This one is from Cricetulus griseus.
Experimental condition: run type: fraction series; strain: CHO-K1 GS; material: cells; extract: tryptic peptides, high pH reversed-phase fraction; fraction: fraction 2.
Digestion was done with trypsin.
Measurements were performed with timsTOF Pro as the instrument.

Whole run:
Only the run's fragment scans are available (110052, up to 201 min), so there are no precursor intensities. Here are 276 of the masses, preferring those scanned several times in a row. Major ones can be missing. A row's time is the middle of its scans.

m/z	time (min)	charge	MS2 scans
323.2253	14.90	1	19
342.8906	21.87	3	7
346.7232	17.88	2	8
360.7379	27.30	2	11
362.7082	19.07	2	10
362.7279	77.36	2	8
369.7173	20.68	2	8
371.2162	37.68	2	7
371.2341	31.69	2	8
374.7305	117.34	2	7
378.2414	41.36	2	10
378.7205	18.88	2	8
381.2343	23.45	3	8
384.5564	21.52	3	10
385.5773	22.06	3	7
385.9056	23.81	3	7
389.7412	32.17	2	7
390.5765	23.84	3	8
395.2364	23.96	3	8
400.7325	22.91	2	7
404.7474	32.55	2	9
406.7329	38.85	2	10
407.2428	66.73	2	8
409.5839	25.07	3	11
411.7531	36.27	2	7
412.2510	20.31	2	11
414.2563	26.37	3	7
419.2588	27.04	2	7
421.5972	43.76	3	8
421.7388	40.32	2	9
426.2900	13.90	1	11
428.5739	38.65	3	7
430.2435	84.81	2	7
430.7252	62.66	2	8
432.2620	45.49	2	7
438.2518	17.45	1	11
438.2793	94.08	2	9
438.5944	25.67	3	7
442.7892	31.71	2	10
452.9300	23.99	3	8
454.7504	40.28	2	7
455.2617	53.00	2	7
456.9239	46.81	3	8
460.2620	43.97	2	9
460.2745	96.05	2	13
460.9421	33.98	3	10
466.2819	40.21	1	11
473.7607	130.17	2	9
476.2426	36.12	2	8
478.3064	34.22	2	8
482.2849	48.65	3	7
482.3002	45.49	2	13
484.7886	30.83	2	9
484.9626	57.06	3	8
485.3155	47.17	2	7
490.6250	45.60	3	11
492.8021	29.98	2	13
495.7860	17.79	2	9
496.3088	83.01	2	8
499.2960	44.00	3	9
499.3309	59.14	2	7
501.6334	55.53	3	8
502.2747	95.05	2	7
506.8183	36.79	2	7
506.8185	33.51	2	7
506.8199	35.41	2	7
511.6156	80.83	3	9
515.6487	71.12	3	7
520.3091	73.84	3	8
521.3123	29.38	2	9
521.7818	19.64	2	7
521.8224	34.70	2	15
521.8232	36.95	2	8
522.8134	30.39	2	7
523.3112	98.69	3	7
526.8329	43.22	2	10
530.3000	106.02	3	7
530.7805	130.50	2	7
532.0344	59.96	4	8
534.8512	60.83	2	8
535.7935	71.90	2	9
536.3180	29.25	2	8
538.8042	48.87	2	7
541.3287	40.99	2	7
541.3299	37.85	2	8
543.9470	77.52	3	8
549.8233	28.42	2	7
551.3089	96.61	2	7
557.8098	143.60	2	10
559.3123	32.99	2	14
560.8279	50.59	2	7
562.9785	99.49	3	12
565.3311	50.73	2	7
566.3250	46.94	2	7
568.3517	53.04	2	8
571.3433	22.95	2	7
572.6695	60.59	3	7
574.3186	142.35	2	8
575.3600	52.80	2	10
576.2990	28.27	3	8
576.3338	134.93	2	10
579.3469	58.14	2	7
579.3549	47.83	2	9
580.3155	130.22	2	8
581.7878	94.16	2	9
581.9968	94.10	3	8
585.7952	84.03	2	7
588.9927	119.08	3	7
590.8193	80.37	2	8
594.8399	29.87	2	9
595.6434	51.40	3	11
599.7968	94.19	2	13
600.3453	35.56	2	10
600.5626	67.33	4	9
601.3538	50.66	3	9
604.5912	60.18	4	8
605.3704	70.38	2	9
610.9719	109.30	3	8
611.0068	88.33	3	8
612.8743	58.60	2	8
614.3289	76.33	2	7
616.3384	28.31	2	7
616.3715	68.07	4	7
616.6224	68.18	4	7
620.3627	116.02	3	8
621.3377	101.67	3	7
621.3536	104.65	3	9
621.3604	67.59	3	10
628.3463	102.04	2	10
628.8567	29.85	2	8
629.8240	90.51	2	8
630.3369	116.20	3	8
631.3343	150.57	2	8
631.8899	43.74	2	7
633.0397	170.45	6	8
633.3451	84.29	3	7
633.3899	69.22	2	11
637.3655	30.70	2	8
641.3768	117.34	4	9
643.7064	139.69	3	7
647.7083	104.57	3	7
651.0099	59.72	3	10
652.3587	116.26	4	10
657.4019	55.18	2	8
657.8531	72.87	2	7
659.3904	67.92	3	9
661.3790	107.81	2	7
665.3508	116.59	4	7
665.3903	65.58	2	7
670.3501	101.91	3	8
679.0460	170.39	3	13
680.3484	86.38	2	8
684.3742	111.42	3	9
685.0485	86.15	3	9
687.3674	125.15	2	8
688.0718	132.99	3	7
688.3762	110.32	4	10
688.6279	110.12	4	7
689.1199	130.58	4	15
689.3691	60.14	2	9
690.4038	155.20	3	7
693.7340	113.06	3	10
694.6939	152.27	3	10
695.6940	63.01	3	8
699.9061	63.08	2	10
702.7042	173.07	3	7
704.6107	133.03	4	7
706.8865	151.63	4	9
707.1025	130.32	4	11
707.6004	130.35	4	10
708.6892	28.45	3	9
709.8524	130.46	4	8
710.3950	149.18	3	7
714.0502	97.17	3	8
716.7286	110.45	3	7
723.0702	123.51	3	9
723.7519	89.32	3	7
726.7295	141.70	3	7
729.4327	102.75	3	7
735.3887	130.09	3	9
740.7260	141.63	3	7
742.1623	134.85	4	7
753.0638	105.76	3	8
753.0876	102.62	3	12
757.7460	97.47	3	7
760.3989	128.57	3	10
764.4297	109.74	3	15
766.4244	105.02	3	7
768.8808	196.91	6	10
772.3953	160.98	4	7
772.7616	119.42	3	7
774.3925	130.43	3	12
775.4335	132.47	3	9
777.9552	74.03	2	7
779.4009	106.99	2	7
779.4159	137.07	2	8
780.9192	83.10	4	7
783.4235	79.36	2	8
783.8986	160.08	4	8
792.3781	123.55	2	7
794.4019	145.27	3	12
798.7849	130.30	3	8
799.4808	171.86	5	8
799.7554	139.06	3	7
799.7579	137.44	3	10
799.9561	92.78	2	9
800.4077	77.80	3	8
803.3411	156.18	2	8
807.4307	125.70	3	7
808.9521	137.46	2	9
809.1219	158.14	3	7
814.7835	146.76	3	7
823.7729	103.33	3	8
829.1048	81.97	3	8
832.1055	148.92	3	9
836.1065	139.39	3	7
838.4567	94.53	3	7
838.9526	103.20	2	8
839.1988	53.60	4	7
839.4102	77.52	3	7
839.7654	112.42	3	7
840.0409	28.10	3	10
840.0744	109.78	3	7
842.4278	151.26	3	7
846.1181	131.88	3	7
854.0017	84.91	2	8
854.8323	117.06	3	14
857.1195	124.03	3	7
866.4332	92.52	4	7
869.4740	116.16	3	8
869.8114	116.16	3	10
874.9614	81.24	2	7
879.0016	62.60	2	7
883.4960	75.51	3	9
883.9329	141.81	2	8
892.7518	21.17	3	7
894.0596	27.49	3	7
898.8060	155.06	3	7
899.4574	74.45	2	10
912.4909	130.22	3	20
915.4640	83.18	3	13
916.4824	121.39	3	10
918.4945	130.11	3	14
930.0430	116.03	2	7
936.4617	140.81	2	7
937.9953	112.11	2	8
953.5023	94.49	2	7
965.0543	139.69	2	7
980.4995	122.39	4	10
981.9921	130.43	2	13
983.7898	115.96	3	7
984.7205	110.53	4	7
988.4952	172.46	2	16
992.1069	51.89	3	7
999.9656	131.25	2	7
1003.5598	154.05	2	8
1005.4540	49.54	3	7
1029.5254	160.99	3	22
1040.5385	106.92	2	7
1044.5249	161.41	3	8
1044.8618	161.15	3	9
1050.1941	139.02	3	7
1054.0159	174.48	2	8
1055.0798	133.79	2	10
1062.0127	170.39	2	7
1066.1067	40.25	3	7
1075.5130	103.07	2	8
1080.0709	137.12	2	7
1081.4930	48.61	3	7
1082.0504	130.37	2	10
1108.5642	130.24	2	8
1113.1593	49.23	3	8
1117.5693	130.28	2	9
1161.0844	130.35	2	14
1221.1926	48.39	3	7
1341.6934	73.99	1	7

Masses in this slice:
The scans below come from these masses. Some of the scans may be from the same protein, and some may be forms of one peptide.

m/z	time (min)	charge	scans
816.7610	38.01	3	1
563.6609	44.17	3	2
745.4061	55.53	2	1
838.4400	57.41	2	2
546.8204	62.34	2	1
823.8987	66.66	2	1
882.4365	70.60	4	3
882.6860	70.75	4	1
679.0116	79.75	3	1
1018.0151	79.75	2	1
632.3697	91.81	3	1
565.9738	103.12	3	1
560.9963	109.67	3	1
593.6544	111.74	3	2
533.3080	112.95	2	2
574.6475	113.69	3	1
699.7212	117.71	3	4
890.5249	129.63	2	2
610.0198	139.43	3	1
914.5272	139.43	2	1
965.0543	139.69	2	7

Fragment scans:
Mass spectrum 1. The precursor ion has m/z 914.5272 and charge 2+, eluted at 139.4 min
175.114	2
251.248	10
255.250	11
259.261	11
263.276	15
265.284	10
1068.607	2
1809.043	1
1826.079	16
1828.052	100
Interpretation: [+304.2071]-GAIVDVPVGEELLGR
Reliability: weak
Runners-up: none close
Annotation:
1068.607 y10
1828.052 p

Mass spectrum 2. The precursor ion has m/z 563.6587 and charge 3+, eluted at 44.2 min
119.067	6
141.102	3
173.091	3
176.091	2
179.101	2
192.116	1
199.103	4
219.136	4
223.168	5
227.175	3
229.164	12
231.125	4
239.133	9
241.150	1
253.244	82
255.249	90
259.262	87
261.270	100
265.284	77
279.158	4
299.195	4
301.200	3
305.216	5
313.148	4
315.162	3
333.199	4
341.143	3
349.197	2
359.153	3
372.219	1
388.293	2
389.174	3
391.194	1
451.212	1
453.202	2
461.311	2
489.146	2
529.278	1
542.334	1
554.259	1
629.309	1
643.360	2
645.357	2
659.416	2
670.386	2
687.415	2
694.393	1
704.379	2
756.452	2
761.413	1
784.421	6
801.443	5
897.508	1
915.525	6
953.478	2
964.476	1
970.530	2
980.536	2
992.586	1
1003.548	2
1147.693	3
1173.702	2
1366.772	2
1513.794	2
Interpretation: [+304.2071]-RPENPK[+304.2071]PQD
Reliability: weak
Runners-up: none close
Annotation:
305.216 intact tag
341.143 y3-H2O
359.153 y3
461.311 b1
659.416 a3
670.386 b3-NH3
687.415 b3
784.421 b4-NH3
801.443 b4

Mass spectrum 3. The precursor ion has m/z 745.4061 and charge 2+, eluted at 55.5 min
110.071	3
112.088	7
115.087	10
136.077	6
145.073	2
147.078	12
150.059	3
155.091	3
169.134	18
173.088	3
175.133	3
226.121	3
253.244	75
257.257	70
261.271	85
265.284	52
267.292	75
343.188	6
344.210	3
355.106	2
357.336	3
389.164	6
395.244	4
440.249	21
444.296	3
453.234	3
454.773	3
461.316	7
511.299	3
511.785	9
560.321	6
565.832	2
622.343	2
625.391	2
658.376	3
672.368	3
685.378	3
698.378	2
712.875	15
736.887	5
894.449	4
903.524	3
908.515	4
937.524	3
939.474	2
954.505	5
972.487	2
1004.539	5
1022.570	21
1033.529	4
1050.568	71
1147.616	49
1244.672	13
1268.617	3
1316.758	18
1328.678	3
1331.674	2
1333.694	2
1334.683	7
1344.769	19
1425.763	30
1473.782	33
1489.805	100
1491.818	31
Interpretation: [+304.2071]-RPQYSNPPVQ
Reliability: strong
Runners-up: none close
Annotation:
112.088 immonium R-NH3
136.077 immonium Y
147.078 y1
440.249 y4
461.316 b1
672.368 b9^2+
736.887 p-NH3^2+
1022.570 a6
1033.529 b6-NH3
1050.568 b6
1147.616 b7
1244.672 b8
1489.805 p

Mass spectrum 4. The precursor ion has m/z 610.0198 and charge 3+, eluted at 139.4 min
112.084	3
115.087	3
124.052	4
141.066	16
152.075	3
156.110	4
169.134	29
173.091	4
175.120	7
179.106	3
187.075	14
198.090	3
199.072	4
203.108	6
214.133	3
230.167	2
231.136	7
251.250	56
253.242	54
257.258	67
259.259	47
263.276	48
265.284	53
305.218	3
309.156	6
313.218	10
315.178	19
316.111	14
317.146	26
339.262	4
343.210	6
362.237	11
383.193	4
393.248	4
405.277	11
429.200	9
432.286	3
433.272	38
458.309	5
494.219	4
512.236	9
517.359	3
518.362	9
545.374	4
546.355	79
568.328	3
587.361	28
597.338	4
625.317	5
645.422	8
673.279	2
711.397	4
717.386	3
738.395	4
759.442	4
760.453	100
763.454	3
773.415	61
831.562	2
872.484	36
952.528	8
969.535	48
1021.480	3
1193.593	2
Interpretation: [+304.2071]-GAIVDVPVGEELLGR
Reliability: very strong
Runners-up: none close
Annotation:
175.120 y1
362.237 b1
383.193 int. PVGE
405.277 a2
429.200 int. GEEL
433.272 b2
458.309 y4
512.236 int. PVGEE
518.362 a3
546.355 b3
587.361 y5
625.317 int. PVGEEL
645.422 b4
760.453 b5
773.415 y7
872.484 y8
969.535 y9

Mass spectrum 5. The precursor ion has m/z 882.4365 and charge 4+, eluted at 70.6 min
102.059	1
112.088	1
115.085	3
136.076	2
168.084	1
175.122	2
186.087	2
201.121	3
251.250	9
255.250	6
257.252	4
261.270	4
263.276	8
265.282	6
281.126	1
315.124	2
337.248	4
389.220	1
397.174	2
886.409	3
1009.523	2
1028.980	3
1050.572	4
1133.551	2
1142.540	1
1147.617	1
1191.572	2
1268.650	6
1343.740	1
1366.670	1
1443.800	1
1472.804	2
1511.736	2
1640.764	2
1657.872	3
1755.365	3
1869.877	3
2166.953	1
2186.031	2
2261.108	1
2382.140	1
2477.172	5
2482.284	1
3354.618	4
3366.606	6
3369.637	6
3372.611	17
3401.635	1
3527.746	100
Interpretation: none found

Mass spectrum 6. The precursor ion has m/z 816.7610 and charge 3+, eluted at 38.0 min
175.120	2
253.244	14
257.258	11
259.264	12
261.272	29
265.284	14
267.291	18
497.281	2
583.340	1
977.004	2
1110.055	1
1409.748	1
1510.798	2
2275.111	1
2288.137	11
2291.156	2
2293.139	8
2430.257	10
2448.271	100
Interpretation: [+304.2071]-K[+304.2071]ENQGDETQGQQPPQR
Reliability: strong
Runners-up: none close
Annotation:
175.120 y1
497.281 y4
583.340 b5^2+
1409.748 b7
1510.798 b8
2448.271 p

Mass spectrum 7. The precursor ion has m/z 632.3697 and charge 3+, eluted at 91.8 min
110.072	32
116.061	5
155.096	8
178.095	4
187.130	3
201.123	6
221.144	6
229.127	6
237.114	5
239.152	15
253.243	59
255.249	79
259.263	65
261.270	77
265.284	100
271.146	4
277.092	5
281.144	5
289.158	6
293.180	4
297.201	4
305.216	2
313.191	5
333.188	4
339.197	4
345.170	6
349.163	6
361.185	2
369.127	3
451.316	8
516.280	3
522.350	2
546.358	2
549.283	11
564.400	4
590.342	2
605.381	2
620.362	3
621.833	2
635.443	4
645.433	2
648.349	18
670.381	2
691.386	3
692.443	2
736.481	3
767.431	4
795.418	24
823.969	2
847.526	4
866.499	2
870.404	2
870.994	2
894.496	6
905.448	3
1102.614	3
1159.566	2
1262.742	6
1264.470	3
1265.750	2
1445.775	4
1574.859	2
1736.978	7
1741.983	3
Interpretation: [+304.2071]-EDVFVHQTAIK[+304.2071]
Reliability: very strong
Runners-up: none close
Annotation:
110.072 immonium H
305.216 intact tag
451.316 y1
516.280 b6^2+
549.283 b2
564.400 y2
620.362 a3
621.833 b8-H2O^2+
635.443 y3
648.349 b3
736.481 y4
795.418 b4
847.526 y5-NH3
894.496 b5

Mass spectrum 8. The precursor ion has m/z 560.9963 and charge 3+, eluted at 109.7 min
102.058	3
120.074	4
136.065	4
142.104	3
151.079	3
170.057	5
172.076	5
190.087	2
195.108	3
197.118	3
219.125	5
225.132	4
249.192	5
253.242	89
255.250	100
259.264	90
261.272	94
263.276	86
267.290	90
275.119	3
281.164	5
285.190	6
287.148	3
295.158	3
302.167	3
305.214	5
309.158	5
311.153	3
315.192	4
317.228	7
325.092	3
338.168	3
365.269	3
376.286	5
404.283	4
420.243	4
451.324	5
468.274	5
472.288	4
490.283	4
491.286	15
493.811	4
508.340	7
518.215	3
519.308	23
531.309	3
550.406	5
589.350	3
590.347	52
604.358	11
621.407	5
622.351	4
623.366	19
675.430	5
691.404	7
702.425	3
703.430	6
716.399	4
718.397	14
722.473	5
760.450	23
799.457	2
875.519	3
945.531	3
Interpretation: [+304.2071]-VDALGNAIDGK[+304.2071]
Reliability: very strong
Runners-up: none close
Annotation:
305.214 intact tag
376.286 a1
404.283 b1
451.324 y1
508.340 y2
519.308 b2
590.347 b3
623.366 y3
675.430 a4
703.430 b4
760.450 b5
945.531 b7

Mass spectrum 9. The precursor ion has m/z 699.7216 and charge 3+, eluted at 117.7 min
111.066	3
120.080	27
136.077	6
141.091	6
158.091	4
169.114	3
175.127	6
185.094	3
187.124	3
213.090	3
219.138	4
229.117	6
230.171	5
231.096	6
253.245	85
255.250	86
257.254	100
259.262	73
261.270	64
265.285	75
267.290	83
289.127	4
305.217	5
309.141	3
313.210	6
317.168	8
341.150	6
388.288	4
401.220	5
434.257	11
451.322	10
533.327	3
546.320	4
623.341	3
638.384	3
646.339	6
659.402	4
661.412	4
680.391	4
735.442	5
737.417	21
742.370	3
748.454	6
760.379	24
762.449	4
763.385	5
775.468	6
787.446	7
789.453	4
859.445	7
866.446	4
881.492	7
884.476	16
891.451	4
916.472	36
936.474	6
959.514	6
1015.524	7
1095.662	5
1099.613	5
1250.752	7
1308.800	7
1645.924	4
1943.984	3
Interpretation: [+304.2071]-EPDNVGVVVFGNDK[+304.2071]
Reliability: very strong
Runners-up: none close
Annotation:
120.080 immonium F
305.217 intact tag
434.257 b1
451.322 y1
646.339 b3
680.391 y3
737.417 y4
742.370 b4-H2O
760.379 b4
859.445 b5
884.476 y5
916.472 b6
1015.524 b7

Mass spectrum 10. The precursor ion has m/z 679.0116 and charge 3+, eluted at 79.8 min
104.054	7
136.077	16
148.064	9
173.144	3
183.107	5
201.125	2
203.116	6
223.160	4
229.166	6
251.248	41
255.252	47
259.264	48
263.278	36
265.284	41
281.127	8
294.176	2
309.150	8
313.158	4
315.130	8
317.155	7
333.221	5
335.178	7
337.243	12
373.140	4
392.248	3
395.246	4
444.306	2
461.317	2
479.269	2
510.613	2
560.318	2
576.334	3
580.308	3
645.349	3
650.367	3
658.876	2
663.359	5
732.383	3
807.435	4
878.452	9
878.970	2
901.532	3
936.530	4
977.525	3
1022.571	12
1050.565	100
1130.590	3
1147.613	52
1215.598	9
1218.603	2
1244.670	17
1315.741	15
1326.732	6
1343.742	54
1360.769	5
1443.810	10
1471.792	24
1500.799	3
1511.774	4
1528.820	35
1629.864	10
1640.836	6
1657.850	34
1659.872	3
Compared with scan 3, this peptide measures about 545.22 Da heavier. Recurring here: that scan's b1, b6, b7 and b8.
Interpretation: [+304.2071]-RPQYSNPPVQGEVME
Reliability: very strong
Runners-up: none close
Annotation:
104.054 immonium M
136.077 immonium Y
315.130 int. QGE
461.317 b1
663.359 b9-H2O^2+
878.970 b13^2+
936.530 b5
1022.571 a6
1050.565 b6
1130.590 b7-NH3
1147.613 b7
1244.670 b8
1315.741 a9
1326.732 b9-NH3
1343.742 b9
1443.810 a10
1471.792 b10
1511.774 b11-NH3
1528.820 b11
1629.864 a12
1640.836 b12-NH3
1657.850 b12

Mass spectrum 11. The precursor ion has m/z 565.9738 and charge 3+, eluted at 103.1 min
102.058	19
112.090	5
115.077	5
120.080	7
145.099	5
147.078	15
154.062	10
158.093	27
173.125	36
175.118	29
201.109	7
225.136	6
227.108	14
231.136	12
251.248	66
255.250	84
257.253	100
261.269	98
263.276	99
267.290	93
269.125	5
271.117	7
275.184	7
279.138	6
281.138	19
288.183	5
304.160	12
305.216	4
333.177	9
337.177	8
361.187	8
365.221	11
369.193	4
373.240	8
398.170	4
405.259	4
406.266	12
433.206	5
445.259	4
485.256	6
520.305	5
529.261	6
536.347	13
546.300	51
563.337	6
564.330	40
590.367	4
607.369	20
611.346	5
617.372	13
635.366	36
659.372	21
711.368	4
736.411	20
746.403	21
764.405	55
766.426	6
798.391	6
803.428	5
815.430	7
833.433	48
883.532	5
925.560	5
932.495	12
Interpretation: [+304.2071]-TGTAEVSSILEER
Reliability: very strong
Runners-up: none close
Annotation:
158.093 y1-NH3
175.118 y1
304.160 y2
305.216 intact tag
406.266 b1
433.206 y3
485.256 int. ILEE
529.261 y4-NH3
564.330 b3
607.369 a4
635.366 b4
659.372 y5
736.411 a5
746.403 y6
764.405 b5
815.430 y7-H2O
833.433 y7
932.495 y8

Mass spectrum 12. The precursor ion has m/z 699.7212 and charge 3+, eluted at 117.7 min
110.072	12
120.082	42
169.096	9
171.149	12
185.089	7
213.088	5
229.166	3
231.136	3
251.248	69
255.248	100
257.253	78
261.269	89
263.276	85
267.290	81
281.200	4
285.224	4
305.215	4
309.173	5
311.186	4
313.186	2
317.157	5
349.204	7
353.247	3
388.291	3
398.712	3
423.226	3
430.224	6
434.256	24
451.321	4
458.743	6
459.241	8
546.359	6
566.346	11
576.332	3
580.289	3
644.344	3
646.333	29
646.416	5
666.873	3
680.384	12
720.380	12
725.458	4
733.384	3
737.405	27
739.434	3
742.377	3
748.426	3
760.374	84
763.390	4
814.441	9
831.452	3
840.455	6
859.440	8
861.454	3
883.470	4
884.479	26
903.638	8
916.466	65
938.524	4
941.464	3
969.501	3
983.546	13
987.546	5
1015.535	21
Same precursor as scan 9 and at about the same time. Recurring here: that scan's b4, b5, b6, b7, y1, y3, y4 and y5.
Interpretation: [+304.2071]-EPDNVGVVVFGNDK[+304.2071]
Reliability: very strong
Runners-up: none close
Annotation:
120.082 immonium F
305.215 intact tag
434.256 b1
451.321 y1
566.346 y2
646.333 b3
680.384 y3
720.380 y4-NH3
737.405 y4
742.377 b4-H2O
760.374 b4
831.452 a5
859.440 b5
884.479 y5
916.466 b6
983.546 y6
987.546 a7
1015.535 b7

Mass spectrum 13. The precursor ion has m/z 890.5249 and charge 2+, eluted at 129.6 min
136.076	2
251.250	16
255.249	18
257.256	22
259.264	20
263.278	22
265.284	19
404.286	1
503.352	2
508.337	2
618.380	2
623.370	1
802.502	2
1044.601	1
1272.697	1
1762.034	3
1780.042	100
Against scan 8, this peptide measures about 99.07 Da heavier. Shared peaks include that scan's b1, y2 and y3. Shifted by that mass: scan 8's b2 to 618.380 (b3 here), b4 to 802.502 (b5 here), b7 to 1044.601 (b8 here).
Interpretation: [+304.2071]-VVDALGNAIDGK[+304.2071]
Reliability: strong
Runners-up: none close
Annotation:
404.286 b1
503.352 b2
508.337 y2
618.380 b3
623.370 y3
802.502 b5
1044.601 b8
1780.042 p

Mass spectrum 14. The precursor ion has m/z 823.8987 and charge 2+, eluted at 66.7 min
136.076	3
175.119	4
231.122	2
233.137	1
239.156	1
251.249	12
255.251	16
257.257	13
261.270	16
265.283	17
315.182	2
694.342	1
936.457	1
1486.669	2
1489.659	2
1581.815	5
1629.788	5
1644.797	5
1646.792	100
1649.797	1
Interpretation: [+304.2071]-C[+57.0215]QTAGNPYFER
Reliability: strong
Runners-up: none close
Annotation:
136.076 immonium Y
175.119 y1
694.342 b3
936.457 b6
1646.792 p

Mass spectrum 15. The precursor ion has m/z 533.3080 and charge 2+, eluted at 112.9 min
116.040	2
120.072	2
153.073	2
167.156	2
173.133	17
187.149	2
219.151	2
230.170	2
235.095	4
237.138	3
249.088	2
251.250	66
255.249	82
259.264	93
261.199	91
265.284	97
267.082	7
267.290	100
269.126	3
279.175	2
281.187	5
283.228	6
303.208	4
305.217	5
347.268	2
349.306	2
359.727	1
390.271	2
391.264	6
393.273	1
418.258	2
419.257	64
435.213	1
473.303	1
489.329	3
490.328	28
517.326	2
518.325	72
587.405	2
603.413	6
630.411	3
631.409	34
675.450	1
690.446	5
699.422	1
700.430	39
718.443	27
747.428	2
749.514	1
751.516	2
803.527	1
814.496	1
Interpretation: [+304.2071]-NVLSLTD
Reliability: weak
Runners-up: [+304.2071]-NVISITD - weak
Annotation, assuming the first:
235.095 y2
305.217 intact tag
391.264 a1
419.257 b1
435.213 y4
490.328 a2
518.325 b2
603.413 a3
631.409 b3
690.446 a4
700.430 b4-H2O
718.443 b4
814.496 b5-NH3

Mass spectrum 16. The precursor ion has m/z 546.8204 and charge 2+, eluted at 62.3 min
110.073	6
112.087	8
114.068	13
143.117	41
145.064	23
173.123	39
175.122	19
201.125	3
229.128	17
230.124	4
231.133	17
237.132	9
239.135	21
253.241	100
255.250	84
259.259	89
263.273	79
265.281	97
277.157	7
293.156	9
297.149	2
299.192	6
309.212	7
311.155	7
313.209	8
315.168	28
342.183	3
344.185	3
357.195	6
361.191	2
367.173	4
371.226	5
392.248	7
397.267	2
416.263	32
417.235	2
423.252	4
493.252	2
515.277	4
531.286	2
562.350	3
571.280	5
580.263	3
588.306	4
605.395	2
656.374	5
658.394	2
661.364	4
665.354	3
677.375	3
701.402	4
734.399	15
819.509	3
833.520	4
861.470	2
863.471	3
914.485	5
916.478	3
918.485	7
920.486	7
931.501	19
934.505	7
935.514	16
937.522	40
Interpretation: [+304.2071]-SIGDGIAR
Reliability: strong
Runners-up: none close
Annotation:
112.087 immonium R-NH3
175.122 y1
229.128 y2-NH3
392.248 b1
416.263 y4
531.286 y5
562.350 b3
571.280 y6-NH3
588.306 y6
677.375 b4
701.402 y7
734.399 b5

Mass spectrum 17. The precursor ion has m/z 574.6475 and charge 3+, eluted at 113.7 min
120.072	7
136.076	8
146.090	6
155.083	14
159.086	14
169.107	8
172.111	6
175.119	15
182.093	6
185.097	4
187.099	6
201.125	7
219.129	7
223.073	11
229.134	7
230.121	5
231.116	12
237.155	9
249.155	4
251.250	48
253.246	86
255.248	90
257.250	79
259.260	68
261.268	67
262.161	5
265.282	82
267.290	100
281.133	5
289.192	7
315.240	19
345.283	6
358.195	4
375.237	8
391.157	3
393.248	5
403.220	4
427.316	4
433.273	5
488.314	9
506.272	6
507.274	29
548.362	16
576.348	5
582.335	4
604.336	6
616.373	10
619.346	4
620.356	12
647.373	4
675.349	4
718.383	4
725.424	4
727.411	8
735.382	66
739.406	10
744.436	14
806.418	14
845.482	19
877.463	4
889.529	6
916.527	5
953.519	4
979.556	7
Interpretation: [+304.2071]-SDLDAATQQLLSR
Reliability: very strong
Runners-up: none close
Annotation:
175.119 y1
375.237 y3
488.314 y4
507.274 b2
616.373 y5
620.356 b3
727.411 y6-NH3
735.382 b4
744.436 y6
806.418 b5
845.482 y7
877.463 b6
916.527 y8

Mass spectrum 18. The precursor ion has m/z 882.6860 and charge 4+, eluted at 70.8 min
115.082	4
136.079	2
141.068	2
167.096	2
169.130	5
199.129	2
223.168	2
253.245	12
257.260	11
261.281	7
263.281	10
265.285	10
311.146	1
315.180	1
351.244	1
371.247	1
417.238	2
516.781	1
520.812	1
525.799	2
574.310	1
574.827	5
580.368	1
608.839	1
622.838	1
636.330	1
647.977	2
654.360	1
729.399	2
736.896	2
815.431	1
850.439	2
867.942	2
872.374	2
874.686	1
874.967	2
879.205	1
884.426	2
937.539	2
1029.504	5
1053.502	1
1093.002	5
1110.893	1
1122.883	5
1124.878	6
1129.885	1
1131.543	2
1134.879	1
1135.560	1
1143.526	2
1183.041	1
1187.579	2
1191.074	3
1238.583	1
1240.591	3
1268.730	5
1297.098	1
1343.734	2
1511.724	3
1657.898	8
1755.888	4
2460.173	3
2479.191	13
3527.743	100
Interpretation: [+304.2071]-RPQYSNPPVQGEVMEGADNQGAGEQGRPVR
Reliability: weak
Runners-up: none close
Annotation:
516.781 b6-H2O^2+
574.310 b7^2+
622.838 b8^2+
1093.002 y21^2+
1187.579 b19^2+
1191.074 y23^2+
1343.734 b9
1511.724 y15
2460.173 y24-H2O
3527.743 p

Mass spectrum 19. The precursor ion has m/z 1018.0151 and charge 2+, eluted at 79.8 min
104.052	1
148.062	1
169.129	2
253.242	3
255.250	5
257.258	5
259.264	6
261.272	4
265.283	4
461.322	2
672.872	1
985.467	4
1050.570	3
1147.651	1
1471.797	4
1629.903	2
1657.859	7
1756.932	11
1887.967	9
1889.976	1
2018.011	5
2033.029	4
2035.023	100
Same neutral mass as scan 10, in a different charge state and at about the same time. Recurring here: that scan's b1, b6, b10 and b12.
Interpretation: [+304.2071]-RPQYSNPPVQGEVME
Reliability: strong
Runners-up: none close
Annotation:
104.052 immonium M
148.062 y1
461.322 b1
985.467 y9
1050.570 b6
1471.797 b10
1657.859 b12
1756.932 b13
1887.967 b14
2035.023 p

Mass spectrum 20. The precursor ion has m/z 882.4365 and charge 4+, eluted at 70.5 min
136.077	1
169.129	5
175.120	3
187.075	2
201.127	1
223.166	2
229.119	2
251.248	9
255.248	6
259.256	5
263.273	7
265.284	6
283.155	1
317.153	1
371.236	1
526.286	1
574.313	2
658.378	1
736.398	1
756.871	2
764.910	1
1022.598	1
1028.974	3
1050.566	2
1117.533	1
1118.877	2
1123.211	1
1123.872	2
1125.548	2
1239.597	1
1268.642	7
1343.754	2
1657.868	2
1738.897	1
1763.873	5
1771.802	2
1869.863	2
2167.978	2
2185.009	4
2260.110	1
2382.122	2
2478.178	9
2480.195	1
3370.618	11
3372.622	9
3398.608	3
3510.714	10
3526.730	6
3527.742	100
Interpretation: [+304.2071]-RPQYSNPPVQGEVM[+15.9949]EGADN[-17.0265]QGAGEQGRPVR
Reliability: very weak
Runners-up: [+304.2071]-RPQYSNPPVQGEVM[+15.9949]EGADNQGAGEQ[-17.0265]GRPVR - very weak; [+304.2071]-RPQYSNPPVQGEVM[+15.9949]EGADNQ[-17.0265]GAGEQGRPVR - very weak
Annotation, assuming the first:
136.077 immonium Y
175.120 y1
371.236 y3
574.313 b7^2+
736.398 b10^2+
764.910 b11^2+
1050.566 b6
1343.754 b9
1657.868 b12
1738.897 b13-H2O
1869.863 y18
3526.730 p

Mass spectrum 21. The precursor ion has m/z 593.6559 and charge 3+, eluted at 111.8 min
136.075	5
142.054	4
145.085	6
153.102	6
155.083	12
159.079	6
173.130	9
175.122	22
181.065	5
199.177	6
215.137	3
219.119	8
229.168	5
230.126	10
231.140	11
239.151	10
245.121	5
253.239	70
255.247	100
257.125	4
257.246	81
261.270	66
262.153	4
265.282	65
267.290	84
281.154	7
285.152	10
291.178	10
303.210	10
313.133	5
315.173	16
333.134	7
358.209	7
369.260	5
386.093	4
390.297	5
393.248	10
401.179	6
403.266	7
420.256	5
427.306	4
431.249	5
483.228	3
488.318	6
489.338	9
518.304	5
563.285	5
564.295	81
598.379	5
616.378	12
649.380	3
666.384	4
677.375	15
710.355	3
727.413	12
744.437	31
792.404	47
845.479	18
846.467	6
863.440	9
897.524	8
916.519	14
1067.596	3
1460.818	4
Compared with scan 17, this peptide measures about 57.03 Da heavier. Shared peaks include scan 17's y1, y4, y5, y6, y7 and y8. Shifted by that mass: scan 17's b2 to 564.295 (b3 here), b3 to 677.375 (b4 here), b4 to 792.404 (b5 here), b5 to 863.440 (b6 here).
Interpretation: [+304.2071]-GSDLDAATQQLLSR
Reliability: very strong
Runners-up: none close
Annotation:
175.122 y1
245.121 y2-NH3
262.153 y2
358.209 y3-NH3
431.249 b2-H2O
488.318 y4
564.295 b3
616.378 y5
649.380 a4
677.375 b4
727.413 y6-NH3
744.437 y6
792.404 b5
845.479 y7
863.440 b6
916.519 y8

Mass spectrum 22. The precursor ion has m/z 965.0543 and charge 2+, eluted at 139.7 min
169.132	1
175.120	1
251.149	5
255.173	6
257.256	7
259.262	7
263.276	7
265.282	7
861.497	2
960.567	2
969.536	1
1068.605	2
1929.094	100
Against scan 4, the neutral mass is about 101.06 Da heavier. Shared peaks include scan 4's y1 and y9. Moved by the same mass: that scan's b5 to 861.497 (b6 here).
Interpretation: [+304.2071]-TGAIVDVPVGEELLGR
Reliability: weak
Runners-up: none close
Annotation:
175.120 y1
861.497 b6
960.567 b7
969.536 y9
1068.605 y10
1929.094 p

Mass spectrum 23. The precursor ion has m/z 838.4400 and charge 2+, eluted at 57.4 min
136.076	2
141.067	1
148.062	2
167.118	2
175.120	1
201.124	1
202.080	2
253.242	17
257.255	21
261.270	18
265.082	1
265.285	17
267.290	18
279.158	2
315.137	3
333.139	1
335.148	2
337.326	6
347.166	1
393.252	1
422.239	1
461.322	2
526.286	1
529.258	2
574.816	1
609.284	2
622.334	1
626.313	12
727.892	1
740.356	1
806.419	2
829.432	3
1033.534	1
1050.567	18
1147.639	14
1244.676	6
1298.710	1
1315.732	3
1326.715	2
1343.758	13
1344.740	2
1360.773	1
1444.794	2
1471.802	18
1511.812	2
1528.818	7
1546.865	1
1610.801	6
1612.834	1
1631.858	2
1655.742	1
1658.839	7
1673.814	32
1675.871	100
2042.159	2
Compared with scan 3, the neutral mass is about 186.07 Da heavier. Shared peaks include scan 3's b1, b6, b7 and b8. Shifted by that mass: scan 3's y1 to 333.139 (y3 here), y4 to 626.313 (y6 here).
Interpretation: [+304.2071]-RPQYSNPPVQGE
Reliability: very strong
Runners-up: none close
Annotation:
136.076 immonium Y
148.062 y1
333.139 y3
422.239 int. PPVQ
461.322 b1
529.258 y5
609.284 y6-NH3
626.313 y6
727.892 b10-NH3^2+
740.356 y7
829.432 p-H2O^2+
1033.534 b6-NH3
1050.567 b6
1147.639 b7
1244.676 b8
1326.715 b9-NH3
1343.758 b9
1471.802 b10
1511.812 b11-NH3
1528.818 b11
1675.871 p

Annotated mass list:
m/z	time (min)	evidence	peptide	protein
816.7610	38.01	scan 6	[+304.2071]-K[+304.2071]ENQGDETQGQQPPQR	Ybx1
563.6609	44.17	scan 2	[+304.2071]-RPENPK[+304.2071]PQD (only a guess)	Ybx1, if the peptide is right
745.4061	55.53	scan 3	[+304.2071]-RPQYSNPPVQ	Ybx1
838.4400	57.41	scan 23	[+304.2071]-RPQYSNPPVQGE	Ybx1
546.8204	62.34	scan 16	[+304.2071]-SIGDGIAR	Atp5f1a
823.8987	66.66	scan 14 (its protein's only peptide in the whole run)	[+304.2071]-C[+57.0215]QTAGNPYFER	Dolk (rests on one peptide)
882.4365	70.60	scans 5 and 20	[+304.2071]-RPQYSNPPVQGEVM[+15.9949]EGADN[-17.0265]QGAGEQGRPVR (only a guess)	Ybx1, if the peptide is right
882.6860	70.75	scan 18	[+304.2071]-RPQYSNPPVQGEVMEGADNQGAGEQGRPVR (uncertain)	Ybx1, if the peptide is right
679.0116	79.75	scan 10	[+304.2071]-RPQYSNPPVQGEVME	Ybx1
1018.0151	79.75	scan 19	[+304.2071]-RPQYSNPPVQGEVME	Ybx1
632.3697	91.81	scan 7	[+304.2071]-EDVFVHQTAIK[+304.2071]	Ybx1
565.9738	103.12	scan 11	[+304.2071]-TGTAEVSSILEER	Atp5f1a
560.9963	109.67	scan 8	[+304.2071]-VDALGNAIDGK[+304.2071]	Atp5f1a
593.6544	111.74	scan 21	[+304.2071]-GSDLDAATQQLLSR	Atp5f1a
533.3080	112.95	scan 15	[+304.2071]-NVLSLTD (I or L uncertain)	Atp5f1a
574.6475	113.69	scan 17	[+304.2071]-SDLDAATQQLLSR	Atp5f1a
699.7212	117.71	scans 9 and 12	[+304.2071]-EPDNVGVVVFGNDK[+304.2071]	Atp5f1a
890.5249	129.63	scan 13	[+304.2071]-VVDALGNAIDGK[+304.2071]	Atp5f1a
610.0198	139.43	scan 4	[+304.2071]-GAIVDVPVGEELLGR	Atp5f1a
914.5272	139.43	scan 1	[+304.2071]-GAIVDVPVGEELLGR (uncertain)	Atp5f1a, if the peptide is right
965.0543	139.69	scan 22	[+304.2071]-TGAIVDVPVGEELLGR (uncertain)	Atp5f1a, if the peptide is right

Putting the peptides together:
- Scans 3, 6, 7, 10, 19 and 23: 5 peptides of Y box protein 1 (Ybx1, A0A8C2LH34). These scans cover residues 80-90, 203-217 and 262-277 of its 322 residues. Scans 2, 18 and 20 may belong here too.
- Scans 4, 8, 9, 11, 12, 13, 15, 16, 17 and 21: 9 peptides of ATP synthase subunit alpha (Atp5f1a, A0A061ICE4). These scans cover residues 46-58, 76-83, 110-123, 135-161, 384-390 and 450-463 of its 553 residues. Scans 1 and 22 may belong here too.